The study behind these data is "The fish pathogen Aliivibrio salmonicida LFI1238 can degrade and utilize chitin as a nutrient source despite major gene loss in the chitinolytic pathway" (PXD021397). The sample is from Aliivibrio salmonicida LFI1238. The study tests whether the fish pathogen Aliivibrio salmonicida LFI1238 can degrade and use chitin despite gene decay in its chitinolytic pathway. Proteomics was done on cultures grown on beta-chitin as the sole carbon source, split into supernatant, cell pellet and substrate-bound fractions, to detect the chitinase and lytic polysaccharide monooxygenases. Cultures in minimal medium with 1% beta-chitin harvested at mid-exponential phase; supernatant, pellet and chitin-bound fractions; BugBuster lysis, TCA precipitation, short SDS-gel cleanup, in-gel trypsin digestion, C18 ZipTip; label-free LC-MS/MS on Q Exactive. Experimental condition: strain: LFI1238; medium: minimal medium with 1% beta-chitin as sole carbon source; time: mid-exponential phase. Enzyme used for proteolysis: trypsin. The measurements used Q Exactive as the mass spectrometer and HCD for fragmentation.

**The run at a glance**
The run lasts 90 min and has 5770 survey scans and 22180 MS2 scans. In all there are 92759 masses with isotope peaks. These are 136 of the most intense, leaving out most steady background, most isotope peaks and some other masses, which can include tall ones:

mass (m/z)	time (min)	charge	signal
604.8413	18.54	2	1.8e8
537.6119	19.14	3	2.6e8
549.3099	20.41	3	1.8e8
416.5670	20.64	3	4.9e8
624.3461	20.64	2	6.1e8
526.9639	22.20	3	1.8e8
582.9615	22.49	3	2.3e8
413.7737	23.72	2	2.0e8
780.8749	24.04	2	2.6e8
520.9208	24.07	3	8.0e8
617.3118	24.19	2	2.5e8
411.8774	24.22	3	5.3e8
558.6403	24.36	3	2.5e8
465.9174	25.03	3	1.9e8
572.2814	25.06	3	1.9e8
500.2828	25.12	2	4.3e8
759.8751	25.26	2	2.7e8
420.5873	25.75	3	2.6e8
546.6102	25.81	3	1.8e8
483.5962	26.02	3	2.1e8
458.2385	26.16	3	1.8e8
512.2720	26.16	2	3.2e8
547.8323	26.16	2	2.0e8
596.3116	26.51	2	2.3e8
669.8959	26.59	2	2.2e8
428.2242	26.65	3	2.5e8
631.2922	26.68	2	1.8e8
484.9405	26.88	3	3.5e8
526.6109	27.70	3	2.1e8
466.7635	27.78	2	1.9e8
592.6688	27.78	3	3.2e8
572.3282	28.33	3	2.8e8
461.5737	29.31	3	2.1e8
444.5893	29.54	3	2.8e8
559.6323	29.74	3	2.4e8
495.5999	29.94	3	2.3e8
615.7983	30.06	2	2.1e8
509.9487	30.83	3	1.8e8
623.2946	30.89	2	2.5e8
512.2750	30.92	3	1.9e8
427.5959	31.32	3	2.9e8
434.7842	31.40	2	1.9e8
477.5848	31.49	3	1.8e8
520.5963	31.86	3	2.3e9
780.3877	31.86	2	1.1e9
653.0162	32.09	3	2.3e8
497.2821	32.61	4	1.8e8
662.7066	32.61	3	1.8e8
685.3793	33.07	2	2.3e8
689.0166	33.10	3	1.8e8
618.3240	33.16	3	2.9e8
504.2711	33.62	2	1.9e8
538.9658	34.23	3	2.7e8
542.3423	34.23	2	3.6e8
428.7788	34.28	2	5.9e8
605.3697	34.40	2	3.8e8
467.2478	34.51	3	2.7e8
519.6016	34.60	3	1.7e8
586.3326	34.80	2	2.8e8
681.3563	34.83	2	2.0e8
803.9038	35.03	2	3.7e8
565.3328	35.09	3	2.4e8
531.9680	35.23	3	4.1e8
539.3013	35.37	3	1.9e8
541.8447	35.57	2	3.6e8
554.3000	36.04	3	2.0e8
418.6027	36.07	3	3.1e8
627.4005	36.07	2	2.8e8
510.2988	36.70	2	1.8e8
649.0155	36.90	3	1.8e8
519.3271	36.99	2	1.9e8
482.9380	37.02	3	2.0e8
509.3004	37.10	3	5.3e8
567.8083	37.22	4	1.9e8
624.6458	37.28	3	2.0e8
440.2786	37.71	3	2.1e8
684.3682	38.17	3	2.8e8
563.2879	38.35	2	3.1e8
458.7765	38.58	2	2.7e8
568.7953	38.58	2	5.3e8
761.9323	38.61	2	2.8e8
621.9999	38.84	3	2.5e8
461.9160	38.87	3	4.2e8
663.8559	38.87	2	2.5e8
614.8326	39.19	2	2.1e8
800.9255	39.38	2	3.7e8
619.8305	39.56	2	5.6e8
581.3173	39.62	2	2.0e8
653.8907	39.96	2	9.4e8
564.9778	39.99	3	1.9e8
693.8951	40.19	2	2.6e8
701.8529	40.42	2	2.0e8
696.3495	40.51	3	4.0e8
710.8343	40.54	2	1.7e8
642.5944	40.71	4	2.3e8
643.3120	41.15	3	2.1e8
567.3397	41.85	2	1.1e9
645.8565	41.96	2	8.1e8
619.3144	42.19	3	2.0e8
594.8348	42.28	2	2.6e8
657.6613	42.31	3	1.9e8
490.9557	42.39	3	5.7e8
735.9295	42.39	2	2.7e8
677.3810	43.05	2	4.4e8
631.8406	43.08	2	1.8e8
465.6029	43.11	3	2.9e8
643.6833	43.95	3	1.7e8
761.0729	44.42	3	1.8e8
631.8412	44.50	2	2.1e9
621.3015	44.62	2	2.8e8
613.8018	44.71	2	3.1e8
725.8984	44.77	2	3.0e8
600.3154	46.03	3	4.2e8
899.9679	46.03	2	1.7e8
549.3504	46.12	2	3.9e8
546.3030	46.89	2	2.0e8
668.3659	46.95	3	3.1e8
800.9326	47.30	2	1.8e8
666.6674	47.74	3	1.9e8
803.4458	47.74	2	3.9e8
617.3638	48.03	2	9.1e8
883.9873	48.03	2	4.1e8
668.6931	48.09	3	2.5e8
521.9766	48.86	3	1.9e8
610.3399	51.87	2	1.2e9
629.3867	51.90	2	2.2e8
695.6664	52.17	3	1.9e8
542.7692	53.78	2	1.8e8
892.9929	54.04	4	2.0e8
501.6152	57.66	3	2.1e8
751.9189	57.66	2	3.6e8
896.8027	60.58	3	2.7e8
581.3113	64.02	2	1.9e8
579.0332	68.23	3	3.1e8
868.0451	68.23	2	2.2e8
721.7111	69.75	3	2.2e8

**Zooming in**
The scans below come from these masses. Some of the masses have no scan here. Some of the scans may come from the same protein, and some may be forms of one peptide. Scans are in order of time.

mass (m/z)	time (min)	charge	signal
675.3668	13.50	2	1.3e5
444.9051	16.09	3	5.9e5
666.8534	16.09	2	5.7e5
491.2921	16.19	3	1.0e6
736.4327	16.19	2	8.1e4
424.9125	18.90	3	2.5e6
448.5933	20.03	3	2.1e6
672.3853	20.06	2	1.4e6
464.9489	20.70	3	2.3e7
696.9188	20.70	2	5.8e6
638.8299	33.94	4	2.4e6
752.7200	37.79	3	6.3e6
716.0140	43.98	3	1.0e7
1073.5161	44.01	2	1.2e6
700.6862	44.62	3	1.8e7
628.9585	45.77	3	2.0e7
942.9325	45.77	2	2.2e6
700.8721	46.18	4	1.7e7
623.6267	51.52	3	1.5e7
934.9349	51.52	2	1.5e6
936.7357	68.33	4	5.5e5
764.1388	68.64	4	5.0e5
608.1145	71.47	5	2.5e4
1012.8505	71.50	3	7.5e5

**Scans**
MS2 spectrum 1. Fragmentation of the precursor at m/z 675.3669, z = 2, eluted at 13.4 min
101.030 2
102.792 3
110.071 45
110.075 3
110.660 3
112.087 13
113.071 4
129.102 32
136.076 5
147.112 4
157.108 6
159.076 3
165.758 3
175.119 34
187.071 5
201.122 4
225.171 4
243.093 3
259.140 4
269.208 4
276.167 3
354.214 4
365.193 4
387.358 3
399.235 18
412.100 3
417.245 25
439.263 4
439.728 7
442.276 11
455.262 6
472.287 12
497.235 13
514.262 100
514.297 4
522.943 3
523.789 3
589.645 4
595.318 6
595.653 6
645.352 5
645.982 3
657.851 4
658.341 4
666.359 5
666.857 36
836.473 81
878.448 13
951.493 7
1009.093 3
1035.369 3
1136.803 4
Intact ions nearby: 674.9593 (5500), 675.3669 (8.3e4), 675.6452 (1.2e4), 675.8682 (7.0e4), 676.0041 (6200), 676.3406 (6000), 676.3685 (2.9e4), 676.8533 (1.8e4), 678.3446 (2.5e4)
Ranked matches: {"RIEN(+0.98)GGLHPVTR": "75%"}
Matched peaks: {"514.26": "b4", "836.47": "y8", "110.07": "Imm-H", "666.86": "precursor-NH3++", "175.12": "y1", "399.24": "b3", "112.09": "Imm-R-NH3", "497.24": "b4-NH3", "878.45": "b8", "472.29": "y4", "951.49": "y9", "439.73": "b8++", "455.26": "y4-NH3", "157.11": "y1-H2O", "666.36": "precursor-H2O++", "259.14": "y2-NH3", "365.19": "int GGLH", "201.12": "int VT", "276.17": "y2"}

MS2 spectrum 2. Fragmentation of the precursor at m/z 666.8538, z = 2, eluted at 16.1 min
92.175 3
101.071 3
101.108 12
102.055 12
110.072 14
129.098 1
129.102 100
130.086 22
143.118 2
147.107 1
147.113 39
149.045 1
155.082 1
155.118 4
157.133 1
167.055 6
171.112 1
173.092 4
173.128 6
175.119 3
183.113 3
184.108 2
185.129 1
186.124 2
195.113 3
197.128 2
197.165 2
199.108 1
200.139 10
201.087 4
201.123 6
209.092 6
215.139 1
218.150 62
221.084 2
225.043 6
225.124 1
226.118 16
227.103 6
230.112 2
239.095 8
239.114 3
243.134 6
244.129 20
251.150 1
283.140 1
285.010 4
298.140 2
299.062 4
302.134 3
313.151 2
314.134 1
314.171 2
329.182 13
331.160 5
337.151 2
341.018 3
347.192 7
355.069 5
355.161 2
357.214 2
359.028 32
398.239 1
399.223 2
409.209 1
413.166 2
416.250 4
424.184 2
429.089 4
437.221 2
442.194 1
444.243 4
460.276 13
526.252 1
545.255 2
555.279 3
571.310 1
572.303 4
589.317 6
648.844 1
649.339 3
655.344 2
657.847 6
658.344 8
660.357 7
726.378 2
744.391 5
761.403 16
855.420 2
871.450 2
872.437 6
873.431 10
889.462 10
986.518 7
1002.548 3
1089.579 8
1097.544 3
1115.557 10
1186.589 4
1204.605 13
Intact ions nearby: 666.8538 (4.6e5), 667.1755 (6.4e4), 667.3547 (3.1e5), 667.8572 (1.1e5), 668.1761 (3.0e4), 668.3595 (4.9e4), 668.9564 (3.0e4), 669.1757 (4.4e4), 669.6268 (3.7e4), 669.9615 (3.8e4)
Ranked matches: {"KDSLQTAELEAK": "99%"}
Matched peaks: {"129.10": "y1-H2O", "218.15": "y2", "147.11": "y1", "130.09": "y1-NH3", "244.13": "b2", "761.40": "y7", "226.12": "b2-H2O", "1204.61": "y11", "329.18": "y3-H2O", "460.28": "y4", "101.11": "a1", "102.06": "Imm-E", "1115.56": "b10", "200.14": "y2-H2O", "889.46": "y8", "873.43": "b8", "1089.58": "y10", "658.34": "precursor-NH3++", "347.19": "y3", "986.52": "b9", "660.36": "y6", "243.13": "int EL", "657.85": "precursor-H2O++", "872.44": "y8-NH3", "201.12": "y2-NH3", "589.32": "y5", "227.10": "b2-NH3", "331.16": "b3", "744.39": "b7", "572.30": "b5", "444.24": "b4", "201.09": "int AE", "416.25": "a4", "173.09": "int TA", "1186.59": "b11", "101.07": "Imm-Q", "1002.55": "y9", "302.13": "int TAE", "1097.54": "b10-H2O", "555.28": "b5-NH3", "314.17": "int AEL", "871.45": "y8-H2O", "726.38": "b7-H2O", "855.42": "b8-H2O", "437.22": "b8++", "313.15": "b3-H2O", "230.11": "int QT", "655.34": "b6-H2O", "155.08": "int TA-H2O", "314.13": "b3-NH3", "571.31": "y5-H2O", "215.14": "int EL-CO", "225.12": "int EL-H2O"}

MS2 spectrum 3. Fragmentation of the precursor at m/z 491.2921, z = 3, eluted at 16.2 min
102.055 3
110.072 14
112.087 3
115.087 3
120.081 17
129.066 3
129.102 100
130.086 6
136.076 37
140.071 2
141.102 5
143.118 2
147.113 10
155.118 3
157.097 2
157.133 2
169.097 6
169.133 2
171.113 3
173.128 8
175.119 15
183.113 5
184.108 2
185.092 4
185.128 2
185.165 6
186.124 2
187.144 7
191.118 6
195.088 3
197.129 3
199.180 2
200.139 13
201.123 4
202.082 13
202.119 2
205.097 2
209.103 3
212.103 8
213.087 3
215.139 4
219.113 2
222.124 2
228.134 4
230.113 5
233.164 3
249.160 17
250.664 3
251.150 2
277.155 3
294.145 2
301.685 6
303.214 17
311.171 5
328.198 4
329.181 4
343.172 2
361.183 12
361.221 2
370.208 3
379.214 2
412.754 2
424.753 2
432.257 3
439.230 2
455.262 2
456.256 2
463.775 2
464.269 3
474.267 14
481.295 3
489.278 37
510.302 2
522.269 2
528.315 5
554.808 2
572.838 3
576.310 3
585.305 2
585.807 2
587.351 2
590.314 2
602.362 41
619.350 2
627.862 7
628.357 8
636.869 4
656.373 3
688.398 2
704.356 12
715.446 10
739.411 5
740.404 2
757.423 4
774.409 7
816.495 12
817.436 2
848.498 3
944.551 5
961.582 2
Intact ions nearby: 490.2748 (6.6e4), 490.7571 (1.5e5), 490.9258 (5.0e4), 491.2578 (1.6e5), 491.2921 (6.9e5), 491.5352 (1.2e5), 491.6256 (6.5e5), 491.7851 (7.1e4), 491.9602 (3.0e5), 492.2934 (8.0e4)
Ranked matches: {"AKQTVQTLLGERK": "99%"}
Matched peaks: {"129.10": "y1-H2O", "602.36": "y5", "489.28": "y4", "303.21": "y2", "200.14": "b2", "816.50": "y7", "147.11": "y1", "715.45": "y6", "628.36": "y11-NH3++", "627.86": "y11-H2O++", "130.09": "y1-NH3", "301.69": "y5++", "739.41": "b7-H2O", "944.55": "y8", "183.11": "b2-NH3", "311.17": "b3-NH3", "528.32": "b5", "328.20": "b3", "757.42": "b7", "329.18": "int QTV", "636.87": "y11++", "464.27": "y8-NH3++", "370.21": "b7-H2O++", "432.26": "y3", "572.84": "y10++", "102.06": "Imm-E", "112.09": "Imm-R-NH3", "656.37": "b6", "343.17": "int GER", "510.30": "b5-H2O", "456.26": "int LGER", "463.78": "y8-H2O++", "379.21": "b7++"}

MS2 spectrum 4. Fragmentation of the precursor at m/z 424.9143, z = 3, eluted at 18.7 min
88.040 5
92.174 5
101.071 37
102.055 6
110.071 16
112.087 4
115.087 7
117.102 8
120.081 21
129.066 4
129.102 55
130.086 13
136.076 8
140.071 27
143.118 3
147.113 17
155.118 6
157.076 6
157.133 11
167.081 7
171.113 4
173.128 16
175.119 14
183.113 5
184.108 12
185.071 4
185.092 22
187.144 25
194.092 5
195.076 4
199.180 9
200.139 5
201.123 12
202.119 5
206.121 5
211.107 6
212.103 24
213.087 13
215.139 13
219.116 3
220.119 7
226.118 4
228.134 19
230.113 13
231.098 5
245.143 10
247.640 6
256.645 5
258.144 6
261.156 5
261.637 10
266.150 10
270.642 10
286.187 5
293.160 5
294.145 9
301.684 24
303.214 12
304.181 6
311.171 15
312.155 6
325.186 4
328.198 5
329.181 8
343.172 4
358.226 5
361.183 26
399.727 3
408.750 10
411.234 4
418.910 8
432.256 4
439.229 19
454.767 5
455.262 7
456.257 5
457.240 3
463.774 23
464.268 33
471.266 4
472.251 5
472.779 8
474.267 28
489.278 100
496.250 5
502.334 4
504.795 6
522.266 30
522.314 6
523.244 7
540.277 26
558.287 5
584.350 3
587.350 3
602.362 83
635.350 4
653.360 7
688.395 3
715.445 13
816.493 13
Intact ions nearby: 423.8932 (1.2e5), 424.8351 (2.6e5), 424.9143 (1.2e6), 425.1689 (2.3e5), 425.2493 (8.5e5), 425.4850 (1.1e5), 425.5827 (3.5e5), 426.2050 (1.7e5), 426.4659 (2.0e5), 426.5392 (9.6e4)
Compared with scan 3, the neutral mass is about 199.13 Da lighter. Shared peaks include that scan's y1, y2, y3, y4, y5, y5++, y6 and y7. Shifted by that mass: scan 3's b5 to 329.18 (b3 here), b6 to 457.24 (b4 here), b7 to 558.29 (b5 here).
Ranked matches: {"QTVQTLLGERK": "99%"}
Matched peaks: {"489.28": "y4", "602.36": "y5", "129.10": "y1-H2O", "101.07": "a1", "464.27": "y8-NH3++", "540.28": "b5-H2O", "187.14": "int TL-CO", "301.68": "y5++", "212.10": "b2-H2O", "463.77": "y8-H2O++", "228.13": "int VQ", "439.23": "b4-H2O", "147.11": "y1", "173.13": "int TV-CO", "311.17": "b3-H2O", "130.09": "y1-NH3", "715.45": "y6", "230.11": "b2", "215.14": "int TL", "816.49": "y7", "213.09": "b2-NH3", "201.12": "int TV", "303.21": "y2", "408.75": "y7++", "245.14": "y4++", "329.18": "b3", "472.78": "y8++", "418.91": "precursor-H2O+++", "653.36": "b6-H2O", "102.06": "Imm-E", "522.31": "y9++", "312.16": "b3-NH3", "183.11": "int TV-H2O", "456.26": "int LGER", "558.29": "b5", "200.14": "int VQ-CO", "202.12": "a2", "472.25": "y4-NH3", "358.23": "y6++", "286.19": "y2-NH3", "432.26": "y3", "171.11": "int LG", "343.17": "int GER", "112.09": "Imm-R-NH3", "471.27": "y4-H2O", "584.35": "y5-H2O", "457.24": "b4", "143.12": "int LG-CO"}

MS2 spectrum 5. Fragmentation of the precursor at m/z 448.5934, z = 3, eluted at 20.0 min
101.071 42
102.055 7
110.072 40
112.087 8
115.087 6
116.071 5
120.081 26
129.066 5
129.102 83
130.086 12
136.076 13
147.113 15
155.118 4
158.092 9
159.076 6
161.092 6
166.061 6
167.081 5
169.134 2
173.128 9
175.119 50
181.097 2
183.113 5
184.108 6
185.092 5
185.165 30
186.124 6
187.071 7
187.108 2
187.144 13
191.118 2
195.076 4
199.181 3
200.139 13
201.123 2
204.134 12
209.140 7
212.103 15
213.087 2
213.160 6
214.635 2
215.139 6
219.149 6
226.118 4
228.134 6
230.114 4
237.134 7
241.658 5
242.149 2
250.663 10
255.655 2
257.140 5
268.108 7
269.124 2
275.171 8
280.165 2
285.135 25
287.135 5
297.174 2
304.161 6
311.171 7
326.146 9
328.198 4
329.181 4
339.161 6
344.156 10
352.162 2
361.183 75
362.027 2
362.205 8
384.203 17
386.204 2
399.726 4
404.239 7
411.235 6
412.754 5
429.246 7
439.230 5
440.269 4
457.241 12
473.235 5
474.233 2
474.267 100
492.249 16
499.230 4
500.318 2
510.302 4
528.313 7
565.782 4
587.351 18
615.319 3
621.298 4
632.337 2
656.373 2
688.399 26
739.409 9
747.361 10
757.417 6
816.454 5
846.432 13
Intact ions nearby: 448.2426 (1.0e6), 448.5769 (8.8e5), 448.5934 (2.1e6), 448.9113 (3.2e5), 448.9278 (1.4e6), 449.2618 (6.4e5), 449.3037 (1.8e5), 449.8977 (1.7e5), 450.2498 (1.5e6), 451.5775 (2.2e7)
Relative to scan 3, the neutral mass is about 128.10 Da lighter. Shared peaks include that scan's b2, b3, b5, b6 and b7. Moved by the same mass: that scan's y2 to 175.12 (y1 here), y3 to 304.16 (y2 here), y4 to 361.18 (y3 here), y5 to 474.27 (y4 here), y6 to 587.35 (y5 here).
Ranked matches: {"AKQTVQTLLGER": "99%"}
Matched peaks: {"474.27": "y4", "361.18": "y3", "175.12": "y1", "101.07": "Imm-Q", "688.40": "y6", "587.35": "y5", "200.14": "b2", "457.24": "y4-NH3", "344.16": "y3-NH3", "158.09": "y1-NH3", "739.41": "b7-H2O", "112.09": "Imm-R-NH3", "311.17": "b3-NH3", "429.25": "b4", "102.06": "Imm-E", "528.31": "b5", "304.16": "y2", "411.24": "b4-H2O", "757.42": "b7", "183.11": "b2-NH3", "816.45": "y7", "287.14": "y2-NH3", "510.30": "b5-H2O", "329.18": "int QTV", "328.20": "b3", "399.73": "y7-H2O++", "255.66": "b5-H2O++", "500.32": "a5", "181.10": "y3++", "656.37": "b6"}

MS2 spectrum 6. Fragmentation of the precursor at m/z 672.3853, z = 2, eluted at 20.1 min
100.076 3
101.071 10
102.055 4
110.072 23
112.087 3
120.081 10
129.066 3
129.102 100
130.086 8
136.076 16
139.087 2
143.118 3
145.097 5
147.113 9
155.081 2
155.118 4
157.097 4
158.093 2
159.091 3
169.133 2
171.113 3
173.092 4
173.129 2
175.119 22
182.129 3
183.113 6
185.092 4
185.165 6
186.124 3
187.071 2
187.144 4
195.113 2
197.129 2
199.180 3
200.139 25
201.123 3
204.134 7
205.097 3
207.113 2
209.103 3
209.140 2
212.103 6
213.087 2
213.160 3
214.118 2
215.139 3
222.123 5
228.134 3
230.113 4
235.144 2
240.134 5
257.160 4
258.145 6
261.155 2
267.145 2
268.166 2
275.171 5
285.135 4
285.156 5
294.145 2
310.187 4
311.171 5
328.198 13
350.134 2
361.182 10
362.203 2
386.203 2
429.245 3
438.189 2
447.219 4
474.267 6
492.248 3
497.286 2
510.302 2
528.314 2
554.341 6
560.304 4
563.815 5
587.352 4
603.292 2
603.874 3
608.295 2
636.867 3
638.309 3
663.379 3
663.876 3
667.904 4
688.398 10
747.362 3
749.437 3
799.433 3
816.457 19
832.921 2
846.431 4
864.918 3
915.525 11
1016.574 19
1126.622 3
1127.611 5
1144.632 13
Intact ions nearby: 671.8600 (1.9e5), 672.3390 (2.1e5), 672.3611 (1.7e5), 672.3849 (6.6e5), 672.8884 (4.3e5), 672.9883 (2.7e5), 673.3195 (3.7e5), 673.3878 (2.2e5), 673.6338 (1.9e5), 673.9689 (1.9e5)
Same neutral mass as scan 5, at another charge and at about the same time. Shared peaks include that scan's b4, b5, y1, y3, y4, y5, y6 and y7.
Ranked matches: {"AKQTVQTLLGER": "99%"}
Matched peaks: {"200.14": "b2", "175.12": "y1", "816.46": "y7", "1016.57": "y9", "1144.63": "y10", "328.20": "b3", "915.53": "y8", "361.18": "y3", "688.40": "y6", "101.07": "Imm-Q", "183.11": "b2-NH3", "474.27": "y4", "563.82": "y10-H2O++", "1127.61": "y10-NH3", "311.17": "b3-NH3", "587.35": "y5", "310.19": "b3-H2O", "102.06": "Imm-E", "182.13": "b2-H2O", "636.87": "y11++", "663.88": "precursor-NH3++", "429.25": "b4", "663.38": "precursor-H2O++", "112.09": "Imm-R-NH3", "799.43": "y7-NH3", "1126.62": "y10-H2O", "528.31": "b5", "158.09": "y1-NH3", "510.30": "b5-H2O"}

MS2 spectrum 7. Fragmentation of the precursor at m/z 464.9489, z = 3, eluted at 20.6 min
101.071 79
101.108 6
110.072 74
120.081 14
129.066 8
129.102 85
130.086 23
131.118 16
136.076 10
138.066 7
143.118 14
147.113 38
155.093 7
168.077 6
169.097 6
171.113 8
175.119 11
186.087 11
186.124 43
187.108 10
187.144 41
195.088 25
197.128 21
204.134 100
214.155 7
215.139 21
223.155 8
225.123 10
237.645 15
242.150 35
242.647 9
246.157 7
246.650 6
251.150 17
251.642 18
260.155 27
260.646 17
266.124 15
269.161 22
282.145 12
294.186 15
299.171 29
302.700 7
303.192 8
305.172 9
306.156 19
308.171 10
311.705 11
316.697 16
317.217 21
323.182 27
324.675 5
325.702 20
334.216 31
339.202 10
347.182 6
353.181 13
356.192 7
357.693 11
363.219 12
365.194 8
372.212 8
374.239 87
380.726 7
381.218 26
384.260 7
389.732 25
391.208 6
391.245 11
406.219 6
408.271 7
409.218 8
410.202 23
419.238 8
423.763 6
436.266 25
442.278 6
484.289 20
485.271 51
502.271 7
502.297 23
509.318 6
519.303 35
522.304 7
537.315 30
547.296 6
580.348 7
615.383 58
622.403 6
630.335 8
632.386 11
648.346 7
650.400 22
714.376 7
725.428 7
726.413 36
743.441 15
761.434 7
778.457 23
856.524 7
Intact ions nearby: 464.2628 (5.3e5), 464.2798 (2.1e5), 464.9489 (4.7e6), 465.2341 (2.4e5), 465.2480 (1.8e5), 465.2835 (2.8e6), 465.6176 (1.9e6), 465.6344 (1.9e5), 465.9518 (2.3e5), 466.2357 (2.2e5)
Ranked matches: {"KGHLTLQLQGLGK": "99%"}
Matched peaks: {"204.13": "y2", "374.24": "y4", "129.10": "y1-H2O", "101.07": "Imm-Q", "110.07": "Imm-H", "615.38": "y6", "485.27": "y5-NH3", "186.12": "b2", "187.14": "int LT-CO", "147.11": "y1", "726.41": "y7-NH3", "242.15": "int LQ", "519.30": "b5-H2O", "537.32": "b5", "299.17": "int LQG", "323.18": "b3", "260.16": "b5-H2O++", "381.22": "b7-NH3++", "436.27": "b4", "195.09": "int GH", "389.73": "b7++", "502.30": "y5", "778.46": "b7", "130.09": "y1-NH3", "269.16": "b5++", "650.40": "b6", "215.14": "int LT", "197.13": "int LT-H2O", "317.22": "y3", "325.70": "b6++", "306.16": "b3-NH3", "251.15": "int HL", "260.65": "b5-NH3++", "316.70": "b6-H2O++", "743.44": "y7", "143.12": "int GL-CO", "632.39": "b6-H2O", "186.09": "int QG", "308.17": "int GHL", "187.11": "y2-NH3", "305.17": "b3-H2O", "419.24": "b4-NH3", "171.11": "int GL", "223.16": "int HL-CO", "409.22": "int GHLT", "214.16": "int LQ-CO", "380.73": "b7-H2O++", "408.27": "a4", "761.43": "b7-NH3", "356.19": "int QGLG", "856.52": "y8", "509.32": "a5", "622.40": "a6", "101.11": "a1", "169.10": "b2-NH3"}

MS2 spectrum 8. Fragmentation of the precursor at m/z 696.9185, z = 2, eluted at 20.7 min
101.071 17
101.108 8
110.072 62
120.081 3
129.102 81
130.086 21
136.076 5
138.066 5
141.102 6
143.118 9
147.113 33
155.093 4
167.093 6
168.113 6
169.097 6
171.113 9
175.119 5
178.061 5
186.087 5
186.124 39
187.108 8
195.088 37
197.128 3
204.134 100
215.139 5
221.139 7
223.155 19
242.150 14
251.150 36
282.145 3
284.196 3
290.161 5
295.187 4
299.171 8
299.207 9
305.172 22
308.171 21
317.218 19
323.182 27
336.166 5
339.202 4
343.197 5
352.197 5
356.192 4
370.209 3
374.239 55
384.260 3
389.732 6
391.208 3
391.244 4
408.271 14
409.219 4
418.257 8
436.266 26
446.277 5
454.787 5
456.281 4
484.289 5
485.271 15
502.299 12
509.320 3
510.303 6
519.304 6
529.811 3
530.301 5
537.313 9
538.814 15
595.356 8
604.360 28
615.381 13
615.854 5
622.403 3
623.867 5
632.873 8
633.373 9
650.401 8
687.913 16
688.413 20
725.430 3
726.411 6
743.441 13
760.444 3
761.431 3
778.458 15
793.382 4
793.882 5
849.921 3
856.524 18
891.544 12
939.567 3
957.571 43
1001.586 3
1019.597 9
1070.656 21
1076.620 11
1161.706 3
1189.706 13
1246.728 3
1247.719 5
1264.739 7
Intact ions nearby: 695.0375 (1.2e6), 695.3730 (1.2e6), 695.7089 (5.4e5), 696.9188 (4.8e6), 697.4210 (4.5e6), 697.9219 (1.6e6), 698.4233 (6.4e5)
The same neutral mass as scan 7, at another charge and at about the same time. Recurring here: scan 7's y1, y2, y3, y4, y5, y6, y7 and y8.
Ranked matches: {"KGHLTLQLQGLGK": "99%"}
Matched peaks: {"204.13": "y2", "129.10": "y1-H2O", "110.07": "Imm-H", "374.24": "y4", "957.57": "y9", "186.12": "b2", "195.09": "int GH", "251.15": "int HL", "147.11": "y1", "604.36": "y11++", "323.18": "b3", "436.27": "b4", "305.17": "b3-H2O", "130.09": "y1-NH3", "308.17": "int GHL", "1070.66": "y10", "688.41": "precursor-NH3++", "317.22": "y3", "223.16": "int HL-CO", "856.52": "y8", "101.07": "Imm-Q", "687.91": "precursor-H2O++", "538.81": "b10++", "485.27": "y5-NH3", "778.46": "b7", "408.27": "a4", "242.15": "int LQ", "1189.71": "b11", "615.38": "y6", "743.44": "y7", "502.30": "y5", "891.54": "b8", "1076.62": "b10", "171.11": "int GL", "143.12": "int GL-CO", "537.31": "b5", "633.37": "b6-NH3", "299.21": "y3-H2O", "1019.60": "b9", "418.26": "b4-H2O", "632.87": "y12++", "299.17": "int LQG", "101.11": "a1", "187.11": "y2-NH3", "595.36": "b11++", "650.40": "b6", "1264.74": "y12", "169.10": "b2-NH3", "389.73": "b7++", "167.09": "int GH-CO", "168.11": "b2-H2O", "510.30": "b9++", "519.30": "b5-H2O", "726.41": "y7-NH3", "623.87": "b12++", "343.20": "int TLQ", "446.28": "b8++", "186.09": "int QG", "215.14": "int LT", "352.20": "int HLT", "1247.72": "y12-NH3", "530.30": "b10-NH3++", "409.22": "int GHLT", "295.19": "a3", "456.28": "int LTLQ", "356.19": "int QGLG", "1001.59": "b9-H2O", "1161.71": "a11", "529.81": "b10-H2O++", "1246.73": "b12", "939.57": "y9-H2O", "370.21": "int QLQ", "761.43": "b7-NH3", "622.40": "a6", "509.32": "a5", "760.44": "b7-H2O", "197.13": "int LT-H2O"}

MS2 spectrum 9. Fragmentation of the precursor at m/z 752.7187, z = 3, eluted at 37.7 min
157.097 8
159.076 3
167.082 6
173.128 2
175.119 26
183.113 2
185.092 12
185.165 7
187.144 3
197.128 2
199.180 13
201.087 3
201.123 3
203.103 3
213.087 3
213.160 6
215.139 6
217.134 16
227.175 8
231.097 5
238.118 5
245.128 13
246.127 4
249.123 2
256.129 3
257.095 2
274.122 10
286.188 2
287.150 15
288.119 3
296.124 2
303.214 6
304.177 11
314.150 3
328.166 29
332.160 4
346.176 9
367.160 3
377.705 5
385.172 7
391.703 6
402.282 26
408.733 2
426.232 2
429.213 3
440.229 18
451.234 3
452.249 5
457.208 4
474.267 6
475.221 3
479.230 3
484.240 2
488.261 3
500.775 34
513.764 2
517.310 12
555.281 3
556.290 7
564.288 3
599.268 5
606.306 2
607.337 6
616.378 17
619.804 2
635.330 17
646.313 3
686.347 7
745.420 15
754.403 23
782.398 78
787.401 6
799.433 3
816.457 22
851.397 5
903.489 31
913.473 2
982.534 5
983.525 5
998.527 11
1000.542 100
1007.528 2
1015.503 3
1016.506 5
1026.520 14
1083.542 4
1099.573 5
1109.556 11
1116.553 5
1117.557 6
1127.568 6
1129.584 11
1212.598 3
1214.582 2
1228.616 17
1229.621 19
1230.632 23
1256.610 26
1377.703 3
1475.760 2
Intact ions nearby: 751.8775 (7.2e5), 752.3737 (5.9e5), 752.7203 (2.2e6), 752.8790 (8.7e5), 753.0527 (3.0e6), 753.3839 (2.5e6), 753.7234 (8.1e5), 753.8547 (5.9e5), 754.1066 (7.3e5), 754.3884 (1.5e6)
Ranked matches: {"FRPSFFPFTEPSAEVDVKR": "99%"}
Matched peaks: {"1000.54": "y9", "782.40": "b6", "500.78": "y9++", "903.49": "y8", "328.17": "int PFT-H2O", "402.28": "y3", "175.12": "y1", "1256.61": "b10", "1230.63": "y11", "754.40": "a6", "816.46": "y7", "1229.62": "a10 13C", "440.23": "b7++", "635.33": "b5", "616.38": "y5", "1228.62": "a10", "217.13": "int FP-CO", "287.15": "b2-NH3", "745.42": "y6", "1026.52": "b8", "245.13": "int FP", "517.31": "y4", "185.09": "int PS", "1129.58": "y10", "1109.56": "b9-H2O", "304.18": "b2", "998.53": "a8", "346.18": "int PFT", "157.10": "int PS-CO", "556.29": "y10-H2O++", "385.17": "int EPSA", "167.08": "int PS-H2O", "1127.57": "b9", "391.70": "b6++", "607.34": "a5", "303.21": "y2", "982.53": "y9-H2O", "238.12": "int PSA-H2O", "983.53": "y9-NH3", "452.25": "y8++", "1099.57": "a9", "599.27": "int PSAEVD", "231.10": "int TE", "332.16": "int PSF", "1377.70": "y12", "213.09": "int TE-H2O", "203.10": "int TE-CO", "799.43": "y7-NH3", "314.15": "int PSF-H2O", "256.13": "int PSA", "564.29": "b9++", "288.12": "int SAE", "201.09": "int AE", "475.22": "int PFTE", "555.28": "b9-H2O++", "159.08": "int SA", "479.23": "int PSFF", "488.26": "b4", "286.19": "y2-NH3", "408.73": "y7++", "513.76": "b8++", "619.80": "b10-H2O++", "249.12": "int FT", "484.24": "int PSAEV"}

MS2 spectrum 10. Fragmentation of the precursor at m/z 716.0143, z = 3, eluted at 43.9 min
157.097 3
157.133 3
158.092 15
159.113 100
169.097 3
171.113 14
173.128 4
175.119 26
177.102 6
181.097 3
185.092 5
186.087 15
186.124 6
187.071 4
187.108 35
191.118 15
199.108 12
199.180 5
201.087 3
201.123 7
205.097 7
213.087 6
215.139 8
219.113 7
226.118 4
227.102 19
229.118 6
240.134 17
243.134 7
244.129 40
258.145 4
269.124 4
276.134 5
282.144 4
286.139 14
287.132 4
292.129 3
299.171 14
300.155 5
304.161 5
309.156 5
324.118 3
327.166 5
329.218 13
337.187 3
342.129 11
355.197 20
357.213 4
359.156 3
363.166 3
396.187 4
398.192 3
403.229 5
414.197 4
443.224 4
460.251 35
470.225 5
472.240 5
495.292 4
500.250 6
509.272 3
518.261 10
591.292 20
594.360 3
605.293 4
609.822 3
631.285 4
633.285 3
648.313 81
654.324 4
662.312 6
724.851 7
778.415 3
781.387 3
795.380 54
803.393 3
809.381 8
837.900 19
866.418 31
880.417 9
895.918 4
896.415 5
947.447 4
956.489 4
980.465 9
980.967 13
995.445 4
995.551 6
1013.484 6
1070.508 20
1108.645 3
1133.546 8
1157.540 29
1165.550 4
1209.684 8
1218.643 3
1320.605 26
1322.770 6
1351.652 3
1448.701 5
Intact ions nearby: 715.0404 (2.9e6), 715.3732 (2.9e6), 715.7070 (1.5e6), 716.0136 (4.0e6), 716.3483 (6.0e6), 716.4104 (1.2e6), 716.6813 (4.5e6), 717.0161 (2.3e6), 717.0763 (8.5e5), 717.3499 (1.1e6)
Ranked matches: {"SVGIDPEKYSGFAFGMGVER": "99%"}
Matched peaks: {"159.11": "a2", "648.31": "y6", "795.38": "y7", "244.13": "b3", "187.11": "b2", "460.25": "y4", "866.42": "y8", "1157.54": "y11", "175.12": "y1", "1320.61": "y12", "355.20": "int PEK", "1070.51": "y10", "591.29": "y5", "227.10": "int PE", "837.90": "y15++", "240.13": "int EK-H2O", "191.12": "int FA-CO", "158.09": "y1-NH3", "286.14": "int GID", "171.11": "int GI", "980.97": "y18++ 13C", "329.22": "a4", "199.11": "int PE-CO", "342.13": "int DPE", "518.26": "int PEKY", "980.47": "y18++", "1133.55": "b11", "205.10": "int GF", "219.11": "int FA", "724.85": "y13++", "201.12": "int ID-CO", "213.09": "int DP", "662.31": "int PEKYSG", "229.12": "int ID", "1013.48": "y9", "177.10": "int GF-CO", "304.16": "y2", "470.23": "int DPEK", "472.24": "b5", "403.23": "y3", "1448.70": "y13", "185.09": "int DP-CO", "276.13": "int GFA", "631.29": "y6-NH3", "357.21": "b4", "287.13": "y2-NH3", "226.12": "b3-H2O", "258.15": "int EK", "605.29": "int PEKYS", "443.22": "y4-NH3", "1351.65": "b13", "292.13": "int SGF", "157.10": "int VG", "324.12": "int DPE-H2O", "337.19": "int PEK-H2O", "363.17": "int SGFA", "398.19": "y7++", "169.10": "b2-H2O"}
Likely interfering peptide: NAIPTQSILTITSNVVYGKK/3 at m/z 716.41, with b2 186.09, b3 299.17, y4 495.29, y5 594.36, y9 995.55, y11 1209.68, y12 1322.77

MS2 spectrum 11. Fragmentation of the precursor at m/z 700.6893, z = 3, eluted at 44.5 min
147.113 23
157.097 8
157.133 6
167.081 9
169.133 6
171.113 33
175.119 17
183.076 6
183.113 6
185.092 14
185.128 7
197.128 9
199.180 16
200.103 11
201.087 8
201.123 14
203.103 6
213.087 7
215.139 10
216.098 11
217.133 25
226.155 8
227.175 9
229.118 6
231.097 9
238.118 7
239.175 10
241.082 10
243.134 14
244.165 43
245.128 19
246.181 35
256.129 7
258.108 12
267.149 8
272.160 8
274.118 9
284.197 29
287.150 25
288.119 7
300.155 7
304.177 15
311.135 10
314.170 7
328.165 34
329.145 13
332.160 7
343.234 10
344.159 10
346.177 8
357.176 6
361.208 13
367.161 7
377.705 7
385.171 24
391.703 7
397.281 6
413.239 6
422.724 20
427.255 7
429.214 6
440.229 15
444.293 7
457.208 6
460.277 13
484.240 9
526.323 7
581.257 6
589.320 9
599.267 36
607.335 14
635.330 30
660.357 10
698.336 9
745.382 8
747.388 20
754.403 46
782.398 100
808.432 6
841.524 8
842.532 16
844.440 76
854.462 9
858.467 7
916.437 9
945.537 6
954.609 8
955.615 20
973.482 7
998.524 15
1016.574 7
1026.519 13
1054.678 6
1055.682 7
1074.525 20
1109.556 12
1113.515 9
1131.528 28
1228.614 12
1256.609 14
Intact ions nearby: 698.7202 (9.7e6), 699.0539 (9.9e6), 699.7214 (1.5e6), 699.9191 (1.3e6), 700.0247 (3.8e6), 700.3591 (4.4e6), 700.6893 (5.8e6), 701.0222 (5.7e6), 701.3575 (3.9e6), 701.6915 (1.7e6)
Compared with scan 9, this peptide measures about 156.09 Da lighter. Recurring here: scan 9's b2, b5, b6, b6++, b7++, b8 and b10. Moved by the same mass, divided by the ion's charge: that scan's y6 to 589.32 (y5 here), y7 to 660.36 (y6 here), y8 to 747.39 (y7 here), y9 to 844.44 (y8 here), y9++ to 422.72 (y8++ here).
Ranked matches: {"FRPSFFPFTEPSAEVDVK": "99%"}
Matched peaks: {"782.40": "b6", "844.44": "y8", "754.40": "a6", "599.27": "int PSAEVD", "246.18": "y2", "328.17": "int PFT-H2O", "635.33": "b5", "287.15": "b2-NH3", "385.17": "int EPSA", "147.11": "y1", "1074.53": "y10", "747.39": "y7", "422.72": "y8++", "998.52": "a8", "304.18": "b2", "440.23": "b7++", "607.34": "a5", "1256.61": "b10", "1026.52": "b8", "361.21": "y3", "460.28": "y4", "1228.61": "a10", "1109.56": "b9-H2O", "660.36": "y6", "484.24": "int PSAEV", "589.32": "y5", "346.18": "int PFT", "238.12": "int PSA-H2O", "973.48": "y9", "288.12": "int SAE", "332.16": "int PSF", "314.17": "int VDV", "300.16": "int AEV", "256.13": "int PSA", "391.70": "b6++"}

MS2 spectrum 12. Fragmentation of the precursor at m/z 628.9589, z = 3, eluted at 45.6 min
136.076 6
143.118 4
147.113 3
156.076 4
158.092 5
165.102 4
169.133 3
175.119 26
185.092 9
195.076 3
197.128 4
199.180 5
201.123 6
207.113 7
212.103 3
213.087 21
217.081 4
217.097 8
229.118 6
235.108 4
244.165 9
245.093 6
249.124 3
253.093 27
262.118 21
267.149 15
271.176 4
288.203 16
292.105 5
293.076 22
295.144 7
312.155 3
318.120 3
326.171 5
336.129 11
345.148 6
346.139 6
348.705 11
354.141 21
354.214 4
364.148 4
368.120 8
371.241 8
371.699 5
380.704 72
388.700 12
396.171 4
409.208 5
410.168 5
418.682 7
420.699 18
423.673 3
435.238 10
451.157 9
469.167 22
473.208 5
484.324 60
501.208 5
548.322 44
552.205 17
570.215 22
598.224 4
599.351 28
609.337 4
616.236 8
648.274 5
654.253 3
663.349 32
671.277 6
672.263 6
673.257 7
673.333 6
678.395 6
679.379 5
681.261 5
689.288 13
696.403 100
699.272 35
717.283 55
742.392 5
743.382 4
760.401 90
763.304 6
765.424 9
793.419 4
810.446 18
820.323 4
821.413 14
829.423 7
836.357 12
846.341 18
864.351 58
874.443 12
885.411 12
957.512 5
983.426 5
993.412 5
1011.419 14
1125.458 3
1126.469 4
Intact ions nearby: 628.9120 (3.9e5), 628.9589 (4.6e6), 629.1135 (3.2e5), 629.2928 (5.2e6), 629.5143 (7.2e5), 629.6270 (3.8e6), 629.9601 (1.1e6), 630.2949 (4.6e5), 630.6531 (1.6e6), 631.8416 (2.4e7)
Ranked matches: {"TDHDTFFFNPDLM(+15.99)LR": "99%"}
Matched peaks: {"696.40": "y6-CH4SO", "760.40": "y6", "380.70": "y6++", "484.32": "y4-CH4SO", "864.35": "b7", "717.28": "b6", "548.32": "y4", "699.27": "b6-H2O", "663.35": "y5", "599.35": "y5-CH4SO", "253.09": "int DH", "175.12": "y1", "570.22": "b5", "469.17": "b4", "213.09": "int PD", "262.12": "int FN", "354.14": "b3", "810.45": "y7-CH4SO", "846.34": "b7-H2O", "552.21": "b5-H2O", "288.20": "y2", "267.15": "int FF-CO", "1011.42": "b8", "689.29": "a6", "836.36": "a7", "874.44": "y7", "336.13": "b3-H2O", "348.71": "y6-CH4SO++", "435.24": "y3", "451.16": "b4-H2O", "185.09": "int PD-CO", "371.24": "y3-CH4SO", "368.12": "int DHD", "295.14": "int FF", "229.12": "int DL", "346.14": "int DTF-H2O", "201.12": "int DL-CO", "473.21": "int PDLM(+15.99)", "326.17": "int PDL", "501.21": "int HDTF", "983.43": "a8", "957.51": "y8-CH4SO", "371.70": "y6-H2O++", "993.41": "b8-H2O", "742.39": "y6-H2O", "158.09": "y1-NH3", "271.18": "y2-NH3", "743.38": "y6-NH3", "217.08": "b2", "364.15": "int DTF", "1126.47": "b9 13C", "212.10": "int NP", "423.67": "b7-H2O++", "249.12": "int TF", "1125.46": "b9"}

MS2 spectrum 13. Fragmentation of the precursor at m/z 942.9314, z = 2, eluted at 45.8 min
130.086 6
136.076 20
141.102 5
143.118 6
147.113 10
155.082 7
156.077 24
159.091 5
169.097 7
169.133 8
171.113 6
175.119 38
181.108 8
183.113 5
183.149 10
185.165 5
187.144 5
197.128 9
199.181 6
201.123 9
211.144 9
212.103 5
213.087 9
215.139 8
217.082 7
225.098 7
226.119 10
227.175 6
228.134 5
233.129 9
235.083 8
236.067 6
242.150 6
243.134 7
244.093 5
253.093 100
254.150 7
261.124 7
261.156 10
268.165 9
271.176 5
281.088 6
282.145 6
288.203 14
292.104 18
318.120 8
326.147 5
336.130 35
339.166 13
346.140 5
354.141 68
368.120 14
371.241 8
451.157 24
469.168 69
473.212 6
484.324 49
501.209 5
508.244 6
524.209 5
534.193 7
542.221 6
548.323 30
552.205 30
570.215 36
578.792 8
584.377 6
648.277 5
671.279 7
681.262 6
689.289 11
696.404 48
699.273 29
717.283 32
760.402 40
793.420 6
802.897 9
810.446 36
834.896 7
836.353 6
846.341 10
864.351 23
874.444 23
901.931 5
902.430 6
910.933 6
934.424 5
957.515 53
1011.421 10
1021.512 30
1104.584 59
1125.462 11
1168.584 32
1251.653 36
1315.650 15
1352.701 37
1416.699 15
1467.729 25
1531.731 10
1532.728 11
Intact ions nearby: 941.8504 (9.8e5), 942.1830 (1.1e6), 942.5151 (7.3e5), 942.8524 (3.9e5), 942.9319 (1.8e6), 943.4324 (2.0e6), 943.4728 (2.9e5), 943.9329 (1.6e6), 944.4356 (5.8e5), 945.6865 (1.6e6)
Same neutral mass as scan 12, at another charge and at about the same time. Shared peaks include that scan's b7, b8, b9, y1, y2, y4, y6 and y7.
Ranked matches: {"TDHDTFFFNPDLM(+15.99)LR": "99%"}
Matched peaks: {"253.09": "int DH", "469.17": "b4", "354.14": "b3", "1104.58": "y9-CH4SO", "957.52": "y8-CH4SO", "484.32": "y4-CH4SO", "696.40": "y6-CH4SO", "760.40": "y6", "175.12": "y1", "1352.70": "y11-CH4SO", "1251.65": "y10-CH4SO", "810.45": "y7-CH4SO", "570.22": "b5", "336.13": "b3-H2O", "717.28": "b6", "1168.58": "y9", "1021.51": "y8", "548.32": "y4", "552.21": "b5-H2O", "699.27": "b6-H2O", "1467.73": "y12-CH4SO", "451.16": "b4-H2O", "864.35": "b7", "874.44": "y7", "1315.65": "y10", "1416.70": "y11", "368.12": "int DHD", "288.20": "y2", "689.29": "a6", "1532.73": "y12 13C", "1125.46": "b9", "846.34": "b7-H2O", "1011.42": "b8", "1531.73": "y12", "802.90": "y13-CH4SO++", "213.09": "int PD", "371.24": "y3-CH4SO", "834.90": "y13++", "225.10": "int DH-CO", "217.08": "b2", "836.35": "a7", "910.93": "precursor-CH4SO++", "542.22": "a5", "501.21": "int HDTF", "271.18": "y2-NH3", "326.15": "a3", "212.10": "int NP", "934.42": "precursor-NH3++"}

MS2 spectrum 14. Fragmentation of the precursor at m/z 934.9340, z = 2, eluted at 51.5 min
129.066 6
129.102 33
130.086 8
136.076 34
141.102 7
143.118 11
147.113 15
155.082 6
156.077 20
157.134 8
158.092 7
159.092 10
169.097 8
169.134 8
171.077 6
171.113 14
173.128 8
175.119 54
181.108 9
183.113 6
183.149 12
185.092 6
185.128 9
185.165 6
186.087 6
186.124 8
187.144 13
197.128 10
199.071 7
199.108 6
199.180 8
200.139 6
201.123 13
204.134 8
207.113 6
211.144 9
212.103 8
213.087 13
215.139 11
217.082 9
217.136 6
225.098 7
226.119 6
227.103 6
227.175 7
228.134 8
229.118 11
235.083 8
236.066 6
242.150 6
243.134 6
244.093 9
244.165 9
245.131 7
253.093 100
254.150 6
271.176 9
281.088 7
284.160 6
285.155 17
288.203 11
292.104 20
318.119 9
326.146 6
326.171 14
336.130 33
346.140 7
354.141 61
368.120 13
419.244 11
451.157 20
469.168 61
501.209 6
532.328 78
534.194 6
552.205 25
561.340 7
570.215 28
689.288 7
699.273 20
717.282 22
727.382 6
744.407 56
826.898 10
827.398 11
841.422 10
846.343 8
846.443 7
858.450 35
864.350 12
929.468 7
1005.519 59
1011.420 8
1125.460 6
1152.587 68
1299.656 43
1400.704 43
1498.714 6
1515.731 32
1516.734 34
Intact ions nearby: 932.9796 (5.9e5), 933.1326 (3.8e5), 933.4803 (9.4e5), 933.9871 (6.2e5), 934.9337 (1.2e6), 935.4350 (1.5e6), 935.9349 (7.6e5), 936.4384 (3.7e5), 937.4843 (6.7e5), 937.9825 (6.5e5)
Relative to scan 13, the neutral mass is about 15.99 Da lighter. The peaks in common include that scan's b4, b5, b6, b7, b8, b9, y1 and y2. Moved by the same mass: that scan's y4 to 532.33, y6 to 744.41, y7 to 858.45, y8 to 1005.52, y9 to 1152.59.
Ranked matches: {"TDHDTFFFNPDLMLR": "99%"}
Matched peaks: {"253.09": "int DH", "532.33": "y4", "1152.59": "y9", "354.14": "b3", "469.17": "b4", "1005.52": "y8", "744.41": "y6", "175.12": "y1", "1400.70": "y11", "1299.66": "y10", "858.45": "y7", "1516.73": "y12 13C", "336.13": "b3-H2O", "1515.73": "y12", "570.22": "b5", "552.21": "b5-H2O", "717.28": "b6", "699.27": "b6-H2O", "451.16": "b4-H2O", "326.17": "int PDL", "368.12": "int DHD", "201.12": "int DL-CO", "213.09": "int PD", "864.35": "b7", "419.24": "y3", "229.12": "int DL", "288.20": "y2", "827.40": "y13++ 13C", "841.42": "y7-NH3", "826.90": "y13++", "217.08": "b2", "271.18": "y2-NH3", "212.10": "int NP", "1011.42": "b8", "846.34": "b7-H2O", "245.13": "int LM", "225.10": "int DH-CO", "158.09": "y1-NH3", "689.29": "a6", "199.07": "b2-H2O", "727.38": "y6-NH3", "1498.71": "y12-NH3", "185.09": "int PD-CO", "501.21": "int HDTF", "326.15": "a3", "217.14": "int LM-CO", "1125.46": "b9"}

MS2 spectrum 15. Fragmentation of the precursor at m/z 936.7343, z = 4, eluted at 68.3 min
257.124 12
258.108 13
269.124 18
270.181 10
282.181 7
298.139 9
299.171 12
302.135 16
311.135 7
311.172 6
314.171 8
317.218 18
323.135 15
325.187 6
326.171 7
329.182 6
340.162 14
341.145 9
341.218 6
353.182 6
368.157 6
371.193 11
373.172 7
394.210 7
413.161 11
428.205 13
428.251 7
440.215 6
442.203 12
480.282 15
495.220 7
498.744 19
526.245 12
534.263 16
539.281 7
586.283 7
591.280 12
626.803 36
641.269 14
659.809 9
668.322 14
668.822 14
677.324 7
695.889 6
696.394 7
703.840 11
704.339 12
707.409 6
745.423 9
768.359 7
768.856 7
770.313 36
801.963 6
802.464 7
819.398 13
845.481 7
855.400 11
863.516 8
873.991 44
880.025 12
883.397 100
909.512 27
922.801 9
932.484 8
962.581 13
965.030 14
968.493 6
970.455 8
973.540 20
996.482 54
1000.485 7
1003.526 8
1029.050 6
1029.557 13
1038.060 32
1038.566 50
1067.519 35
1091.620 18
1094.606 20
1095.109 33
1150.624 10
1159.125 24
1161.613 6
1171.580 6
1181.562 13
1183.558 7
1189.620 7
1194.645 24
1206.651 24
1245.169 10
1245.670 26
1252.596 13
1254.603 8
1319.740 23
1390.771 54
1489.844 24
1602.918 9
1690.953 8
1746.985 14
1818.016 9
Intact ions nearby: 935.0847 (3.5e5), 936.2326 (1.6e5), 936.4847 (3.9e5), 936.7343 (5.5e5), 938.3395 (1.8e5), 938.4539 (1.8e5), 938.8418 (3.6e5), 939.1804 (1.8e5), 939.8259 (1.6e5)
Ranked matches: {"M(+15.99)QHLDEIIANATAEIEQAGSLVALDEVRVQYLGK at M+3": "98%"}
Matched peaks: {"883.40": "b7", "996.48": "b8", "1390.77": "y12", "1038.57": "y19++ 13C", "873.99": "y16++", "770.31": "b6", "626.80": "b11++", "1067.52": "b9", "1095.11": "y20++ 13C", "1038.06": "y19++", "909.51": "y17++", "1245.67": "y23++ 13C", "1206.65": "y10", "1489.84": "y13", "1159.13": "y21++", "1194.65": "y22++", "1319.74": "y11", "973.54": "y18++", "1094.61": "y20++", "498.74": "b8++", "1091.62": "y9", "317.22": "y3", "534.26": "b9++", "302.14": "int TAE", "480.28": "y4", "1746.99": "y16", "965.03": "y18-NH3++", "668.82": "b12-H2O++ 13C", "668.32": "b12-H2O++", "641.27": "b5", "1029.56": "y19-NH3++", "1252.60": "b11", "819.40": "b7-CH4SO", "962.58": "y8", "1181.56": "b10", "258.11": "int EQ", "299.17": "int IAN", "442.20": "b7++", "704.34": "b13-NH3++", "257.12": "int ANA", "591.28": "b10++", "526.25": "b4", "855.40": "a7", "371.19": "int IEQ", "413.16": "b3", "703.84": "b13-H2O++", "1245.17": "y23++", "1818.02": "y17", "1602.92": "y14", "745.42": "y13++", "863.52": "y7", "314.17": "int AEI", "932.48": "b8-CH4SO", "1003.53": "b9-CH4SO", "696.39": "y12++ 13C", "677.32": "b12++", "768.86": "b14-NH3++", "845.48": "y15++", "373.17": "int ATAE", "495.22": "int HLDE", "768.36": "b14-H2O++", "1189.62": "y10-NH3", "802.46": "y14++ 13C", "1029.05": "y19-H2O++", "707.41": "y6", "968.49": "a8", "353.18": "int IEQ-H2O", "695.89": "y12++", "329.18": "int AGSL", "801.96": "y14++"}

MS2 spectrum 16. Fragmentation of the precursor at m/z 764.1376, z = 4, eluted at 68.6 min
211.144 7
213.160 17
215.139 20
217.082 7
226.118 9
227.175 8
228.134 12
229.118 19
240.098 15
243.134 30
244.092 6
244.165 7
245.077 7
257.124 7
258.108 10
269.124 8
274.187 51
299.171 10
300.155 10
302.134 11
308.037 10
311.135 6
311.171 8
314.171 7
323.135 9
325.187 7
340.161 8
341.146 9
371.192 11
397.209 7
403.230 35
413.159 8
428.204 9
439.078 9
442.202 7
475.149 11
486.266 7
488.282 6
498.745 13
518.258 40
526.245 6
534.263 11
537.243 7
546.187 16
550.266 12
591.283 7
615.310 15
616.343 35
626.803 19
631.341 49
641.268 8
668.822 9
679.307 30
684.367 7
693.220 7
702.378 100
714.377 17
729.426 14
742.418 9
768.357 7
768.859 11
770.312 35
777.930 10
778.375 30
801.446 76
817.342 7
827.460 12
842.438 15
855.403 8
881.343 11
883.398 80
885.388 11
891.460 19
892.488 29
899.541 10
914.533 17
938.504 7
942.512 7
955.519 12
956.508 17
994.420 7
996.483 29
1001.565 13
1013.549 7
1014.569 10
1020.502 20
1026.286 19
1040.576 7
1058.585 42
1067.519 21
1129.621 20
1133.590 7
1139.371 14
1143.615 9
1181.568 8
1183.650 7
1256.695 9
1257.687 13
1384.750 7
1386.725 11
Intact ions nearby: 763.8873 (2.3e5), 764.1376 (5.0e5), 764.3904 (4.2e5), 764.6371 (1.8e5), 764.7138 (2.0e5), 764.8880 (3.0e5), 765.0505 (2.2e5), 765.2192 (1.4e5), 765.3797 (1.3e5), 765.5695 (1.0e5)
Ranked matches: {"M(+15.99)QHLDEIIANATAEIEQAGSLVALDEVR at M+1": "98%"}
Matched peaks: {"702.38": "y6", "883.40": "b7", "801.45": "y7", "274.19": "y2", "631.34": "y5", "1058.59": "y10", "518.26": "y4", "770.31": "b6", "403.23": "y3", "243.13": "int EI", "996.48": "b8", "1067.52": "b9", "215.14": "int EI-CO", "1129.62": "y11", "229.12": "int LD", "626.80": "b11++", "914.53": "y8", "213.16": "int LV", "240.10": "int EQ-H2O", "498.75": "b8++", "1001.57": "y9", "1257.69": "y12", "302.13": "int TAE", "768.86": "b14-NH3++", "1386.73": "y13", "371.19": "int IEQ", "534.26": "b9++", "299.17": "int IAN", "258.11": "int EQ", "300.16": "int ALD", "227.18": "int II", "1181.57": "b10", "641.27": "b5", "413.16": "b3", "855.40": "a7", "217.08": "int DE-CO", "1133.59": "y22-NH3++", "257.12": "int ANA", "245.08": "int DE", "684.37": "y6-H2O", "768.36": "b14-H2O++", "1040.58": "y10-H2O", "591.28": "b10++", "442.20": "b7++", "314.17": "int AEI", "526.25": "b4"}

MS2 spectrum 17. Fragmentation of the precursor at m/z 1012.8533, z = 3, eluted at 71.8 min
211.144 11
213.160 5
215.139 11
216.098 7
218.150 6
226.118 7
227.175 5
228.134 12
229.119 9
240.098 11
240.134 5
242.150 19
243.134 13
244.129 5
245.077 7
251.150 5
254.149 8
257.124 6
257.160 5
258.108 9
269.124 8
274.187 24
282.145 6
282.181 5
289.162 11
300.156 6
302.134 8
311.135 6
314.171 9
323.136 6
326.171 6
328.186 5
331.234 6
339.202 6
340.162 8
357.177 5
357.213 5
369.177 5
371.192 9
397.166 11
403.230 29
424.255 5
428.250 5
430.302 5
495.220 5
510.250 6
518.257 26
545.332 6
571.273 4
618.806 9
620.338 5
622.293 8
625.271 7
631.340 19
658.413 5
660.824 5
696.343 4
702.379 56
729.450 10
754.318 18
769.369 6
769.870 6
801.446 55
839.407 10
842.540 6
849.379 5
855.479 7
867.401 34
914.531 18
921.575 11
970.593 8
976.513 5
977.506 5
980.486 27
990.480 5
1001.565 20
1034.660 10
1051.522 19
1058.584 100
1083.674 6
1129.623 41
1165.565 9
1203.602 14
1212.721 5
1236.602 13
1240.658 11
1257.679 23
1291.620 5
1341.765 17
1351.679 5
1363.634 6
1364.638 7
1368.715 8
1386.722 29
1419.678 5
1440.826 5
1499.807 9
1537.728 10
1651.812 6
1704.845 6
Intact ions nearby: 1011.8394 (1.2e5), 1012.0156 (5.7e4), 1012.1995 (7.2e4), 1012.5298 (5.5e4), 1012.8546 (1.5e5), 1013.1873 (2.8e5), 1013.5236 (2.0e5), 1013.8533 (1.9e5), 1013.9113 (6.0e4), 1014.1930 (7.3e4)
Ranked matches: {"MQHLDEIIANATAEIEQAGSLVALDEVR": "99%"}
Matched peaks: {"1058.58": "y10", "702.38": "y6", "801.45": "y7", "1129.62": "y11", "867.40": "b7", "1386.72": "y13", "403.23": "y3", "980.49": "b8", "518.26": "y4", "274.19": "y2", "1257.68": "y12", "1001.57": "y9", "631.34": "y5", "1051.52": "b9", "754.32": "b6", "914.53": "y8", "1203.60": "b23++", "1236.60": "b11", "243.13": "int EI", "215.14": "int EI-CO", "397.17": "b3", "1240.66": "y12-NH3", "240.10": "int EQ-H2O", "839.41": "a7", "1537.73": "b14", "1499.81": "y14", "1165.57": "b10", "258.11": "int EQ", "314.17": "int AEI", "618.81": "b11++", "371.19": "int IEQ", "229.12": "int LD", "1368.72": "y13-H2O", "302.13": "int TAE", "216.10": "int AGS", "245.08": "int DE", "226.12": "int ATA-H2O", "625.27": "b5", "769.87": "b14++ 13C", "510.25": "b4", "300.16": "int ALD", "257.12": "int ANA", "769.37": "b14++", "620.34": "y12-H2O++", "213.16": "int LV", "251.15": "int HL", "257.16": "y2-NH3", "244.13": "int ATA", "357.21": "int GSLV", "227.18": "int II", "495.22": "int HLDE"}
Likely interfering peptide: LPIAGKEIVISTGM(+15.99)ATVEEIQLALDVLAK/3 at m/z 1013.58, with b2 211.14, y2 218.15, y3 331.23, y4 430.30, y5 545.33, y6 658.41, y7 729.45, y8 842.54, b9 921.58, y9 970.59, b10 1034.66, y10 1083.67, y11 1212.72, y12 1341.77, y13 1440.83

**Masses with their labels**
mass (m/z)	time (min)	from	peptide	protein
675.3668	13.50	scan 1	RIEN(+0.98)GGLHPVTR (uncertain)	pheS, if the peptide is right
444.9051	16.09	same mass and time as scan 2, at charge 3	KDSLQTAELEAK	pheS
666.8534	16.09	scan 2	KDSLQTAELEAK	pheS
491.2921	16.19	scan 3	AKQTVQTLLGERK	pheS
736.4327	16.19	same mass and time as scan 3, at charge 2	AKQTVQTLLGERK	pheS
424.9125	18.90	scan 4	QTVQTLLGERK	pheS
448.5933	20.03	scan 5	AKQTVQTLLGER	pheS
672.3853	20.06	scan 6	AKQTVQTLLGER	pheS
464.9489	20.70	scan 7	KGHLTLQLQGLGK	pheS
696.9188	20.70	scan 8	KGHLTLQLQGLGK	pheS
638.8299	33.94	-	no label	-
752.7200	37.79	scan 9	FRPSFFPFTEPSAEVDVKR	pheS
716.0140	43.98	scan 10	SVGIDPEKYSGFAFGMGVER	pheS
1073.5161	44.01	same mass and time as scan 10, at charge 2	SVGIDPEKYSGFAFGMGVER	pheS
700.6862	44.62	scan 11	FRPSFFPFTEPSAEVDVK	pheS
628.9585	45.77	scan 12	TDHDTFFFNPDLM(+15.99)LR	pheS
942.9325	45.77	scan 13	TDHDTFFFNPDLM(+15.99)LR	pheS
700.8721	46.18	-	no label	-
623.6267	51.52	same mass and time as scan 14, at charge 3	TDHDTFFFNPDLMLR	pheS
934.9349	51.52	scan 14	TDHDTFFFNPDLMLR	pheS
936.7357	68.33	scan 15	M(+15.99)QHLDEIIANATAEIEQAGSLVALDEVRVQYLGK at M+3	pheS
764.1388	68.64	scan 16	M(+15.99)QHLDEIIANATAEIEQAGSLVALDEVR at M+1	pheS
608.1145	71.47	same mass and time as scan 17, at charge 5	MQHLDEIIANATAEIEQAGSLVALDEVR	pheS
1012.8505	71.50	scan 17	MQHLDEIIANATAEIEQAGSLVALDEVR	pheS

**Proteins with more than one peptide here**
- Scans 2, 3, 4, 5, 6, 7, 8, 9, 10, 11, 12, 13, 14, 15, 16 and 17: 11 peptides of Phenylalanine--tRNA ligase alpha subunit (pheS, B6EN08). These scans cover residues 1-47, 63-86, 153-167, 243-261 and 282-301 of its 327 residues. Scan 1 may belong here too.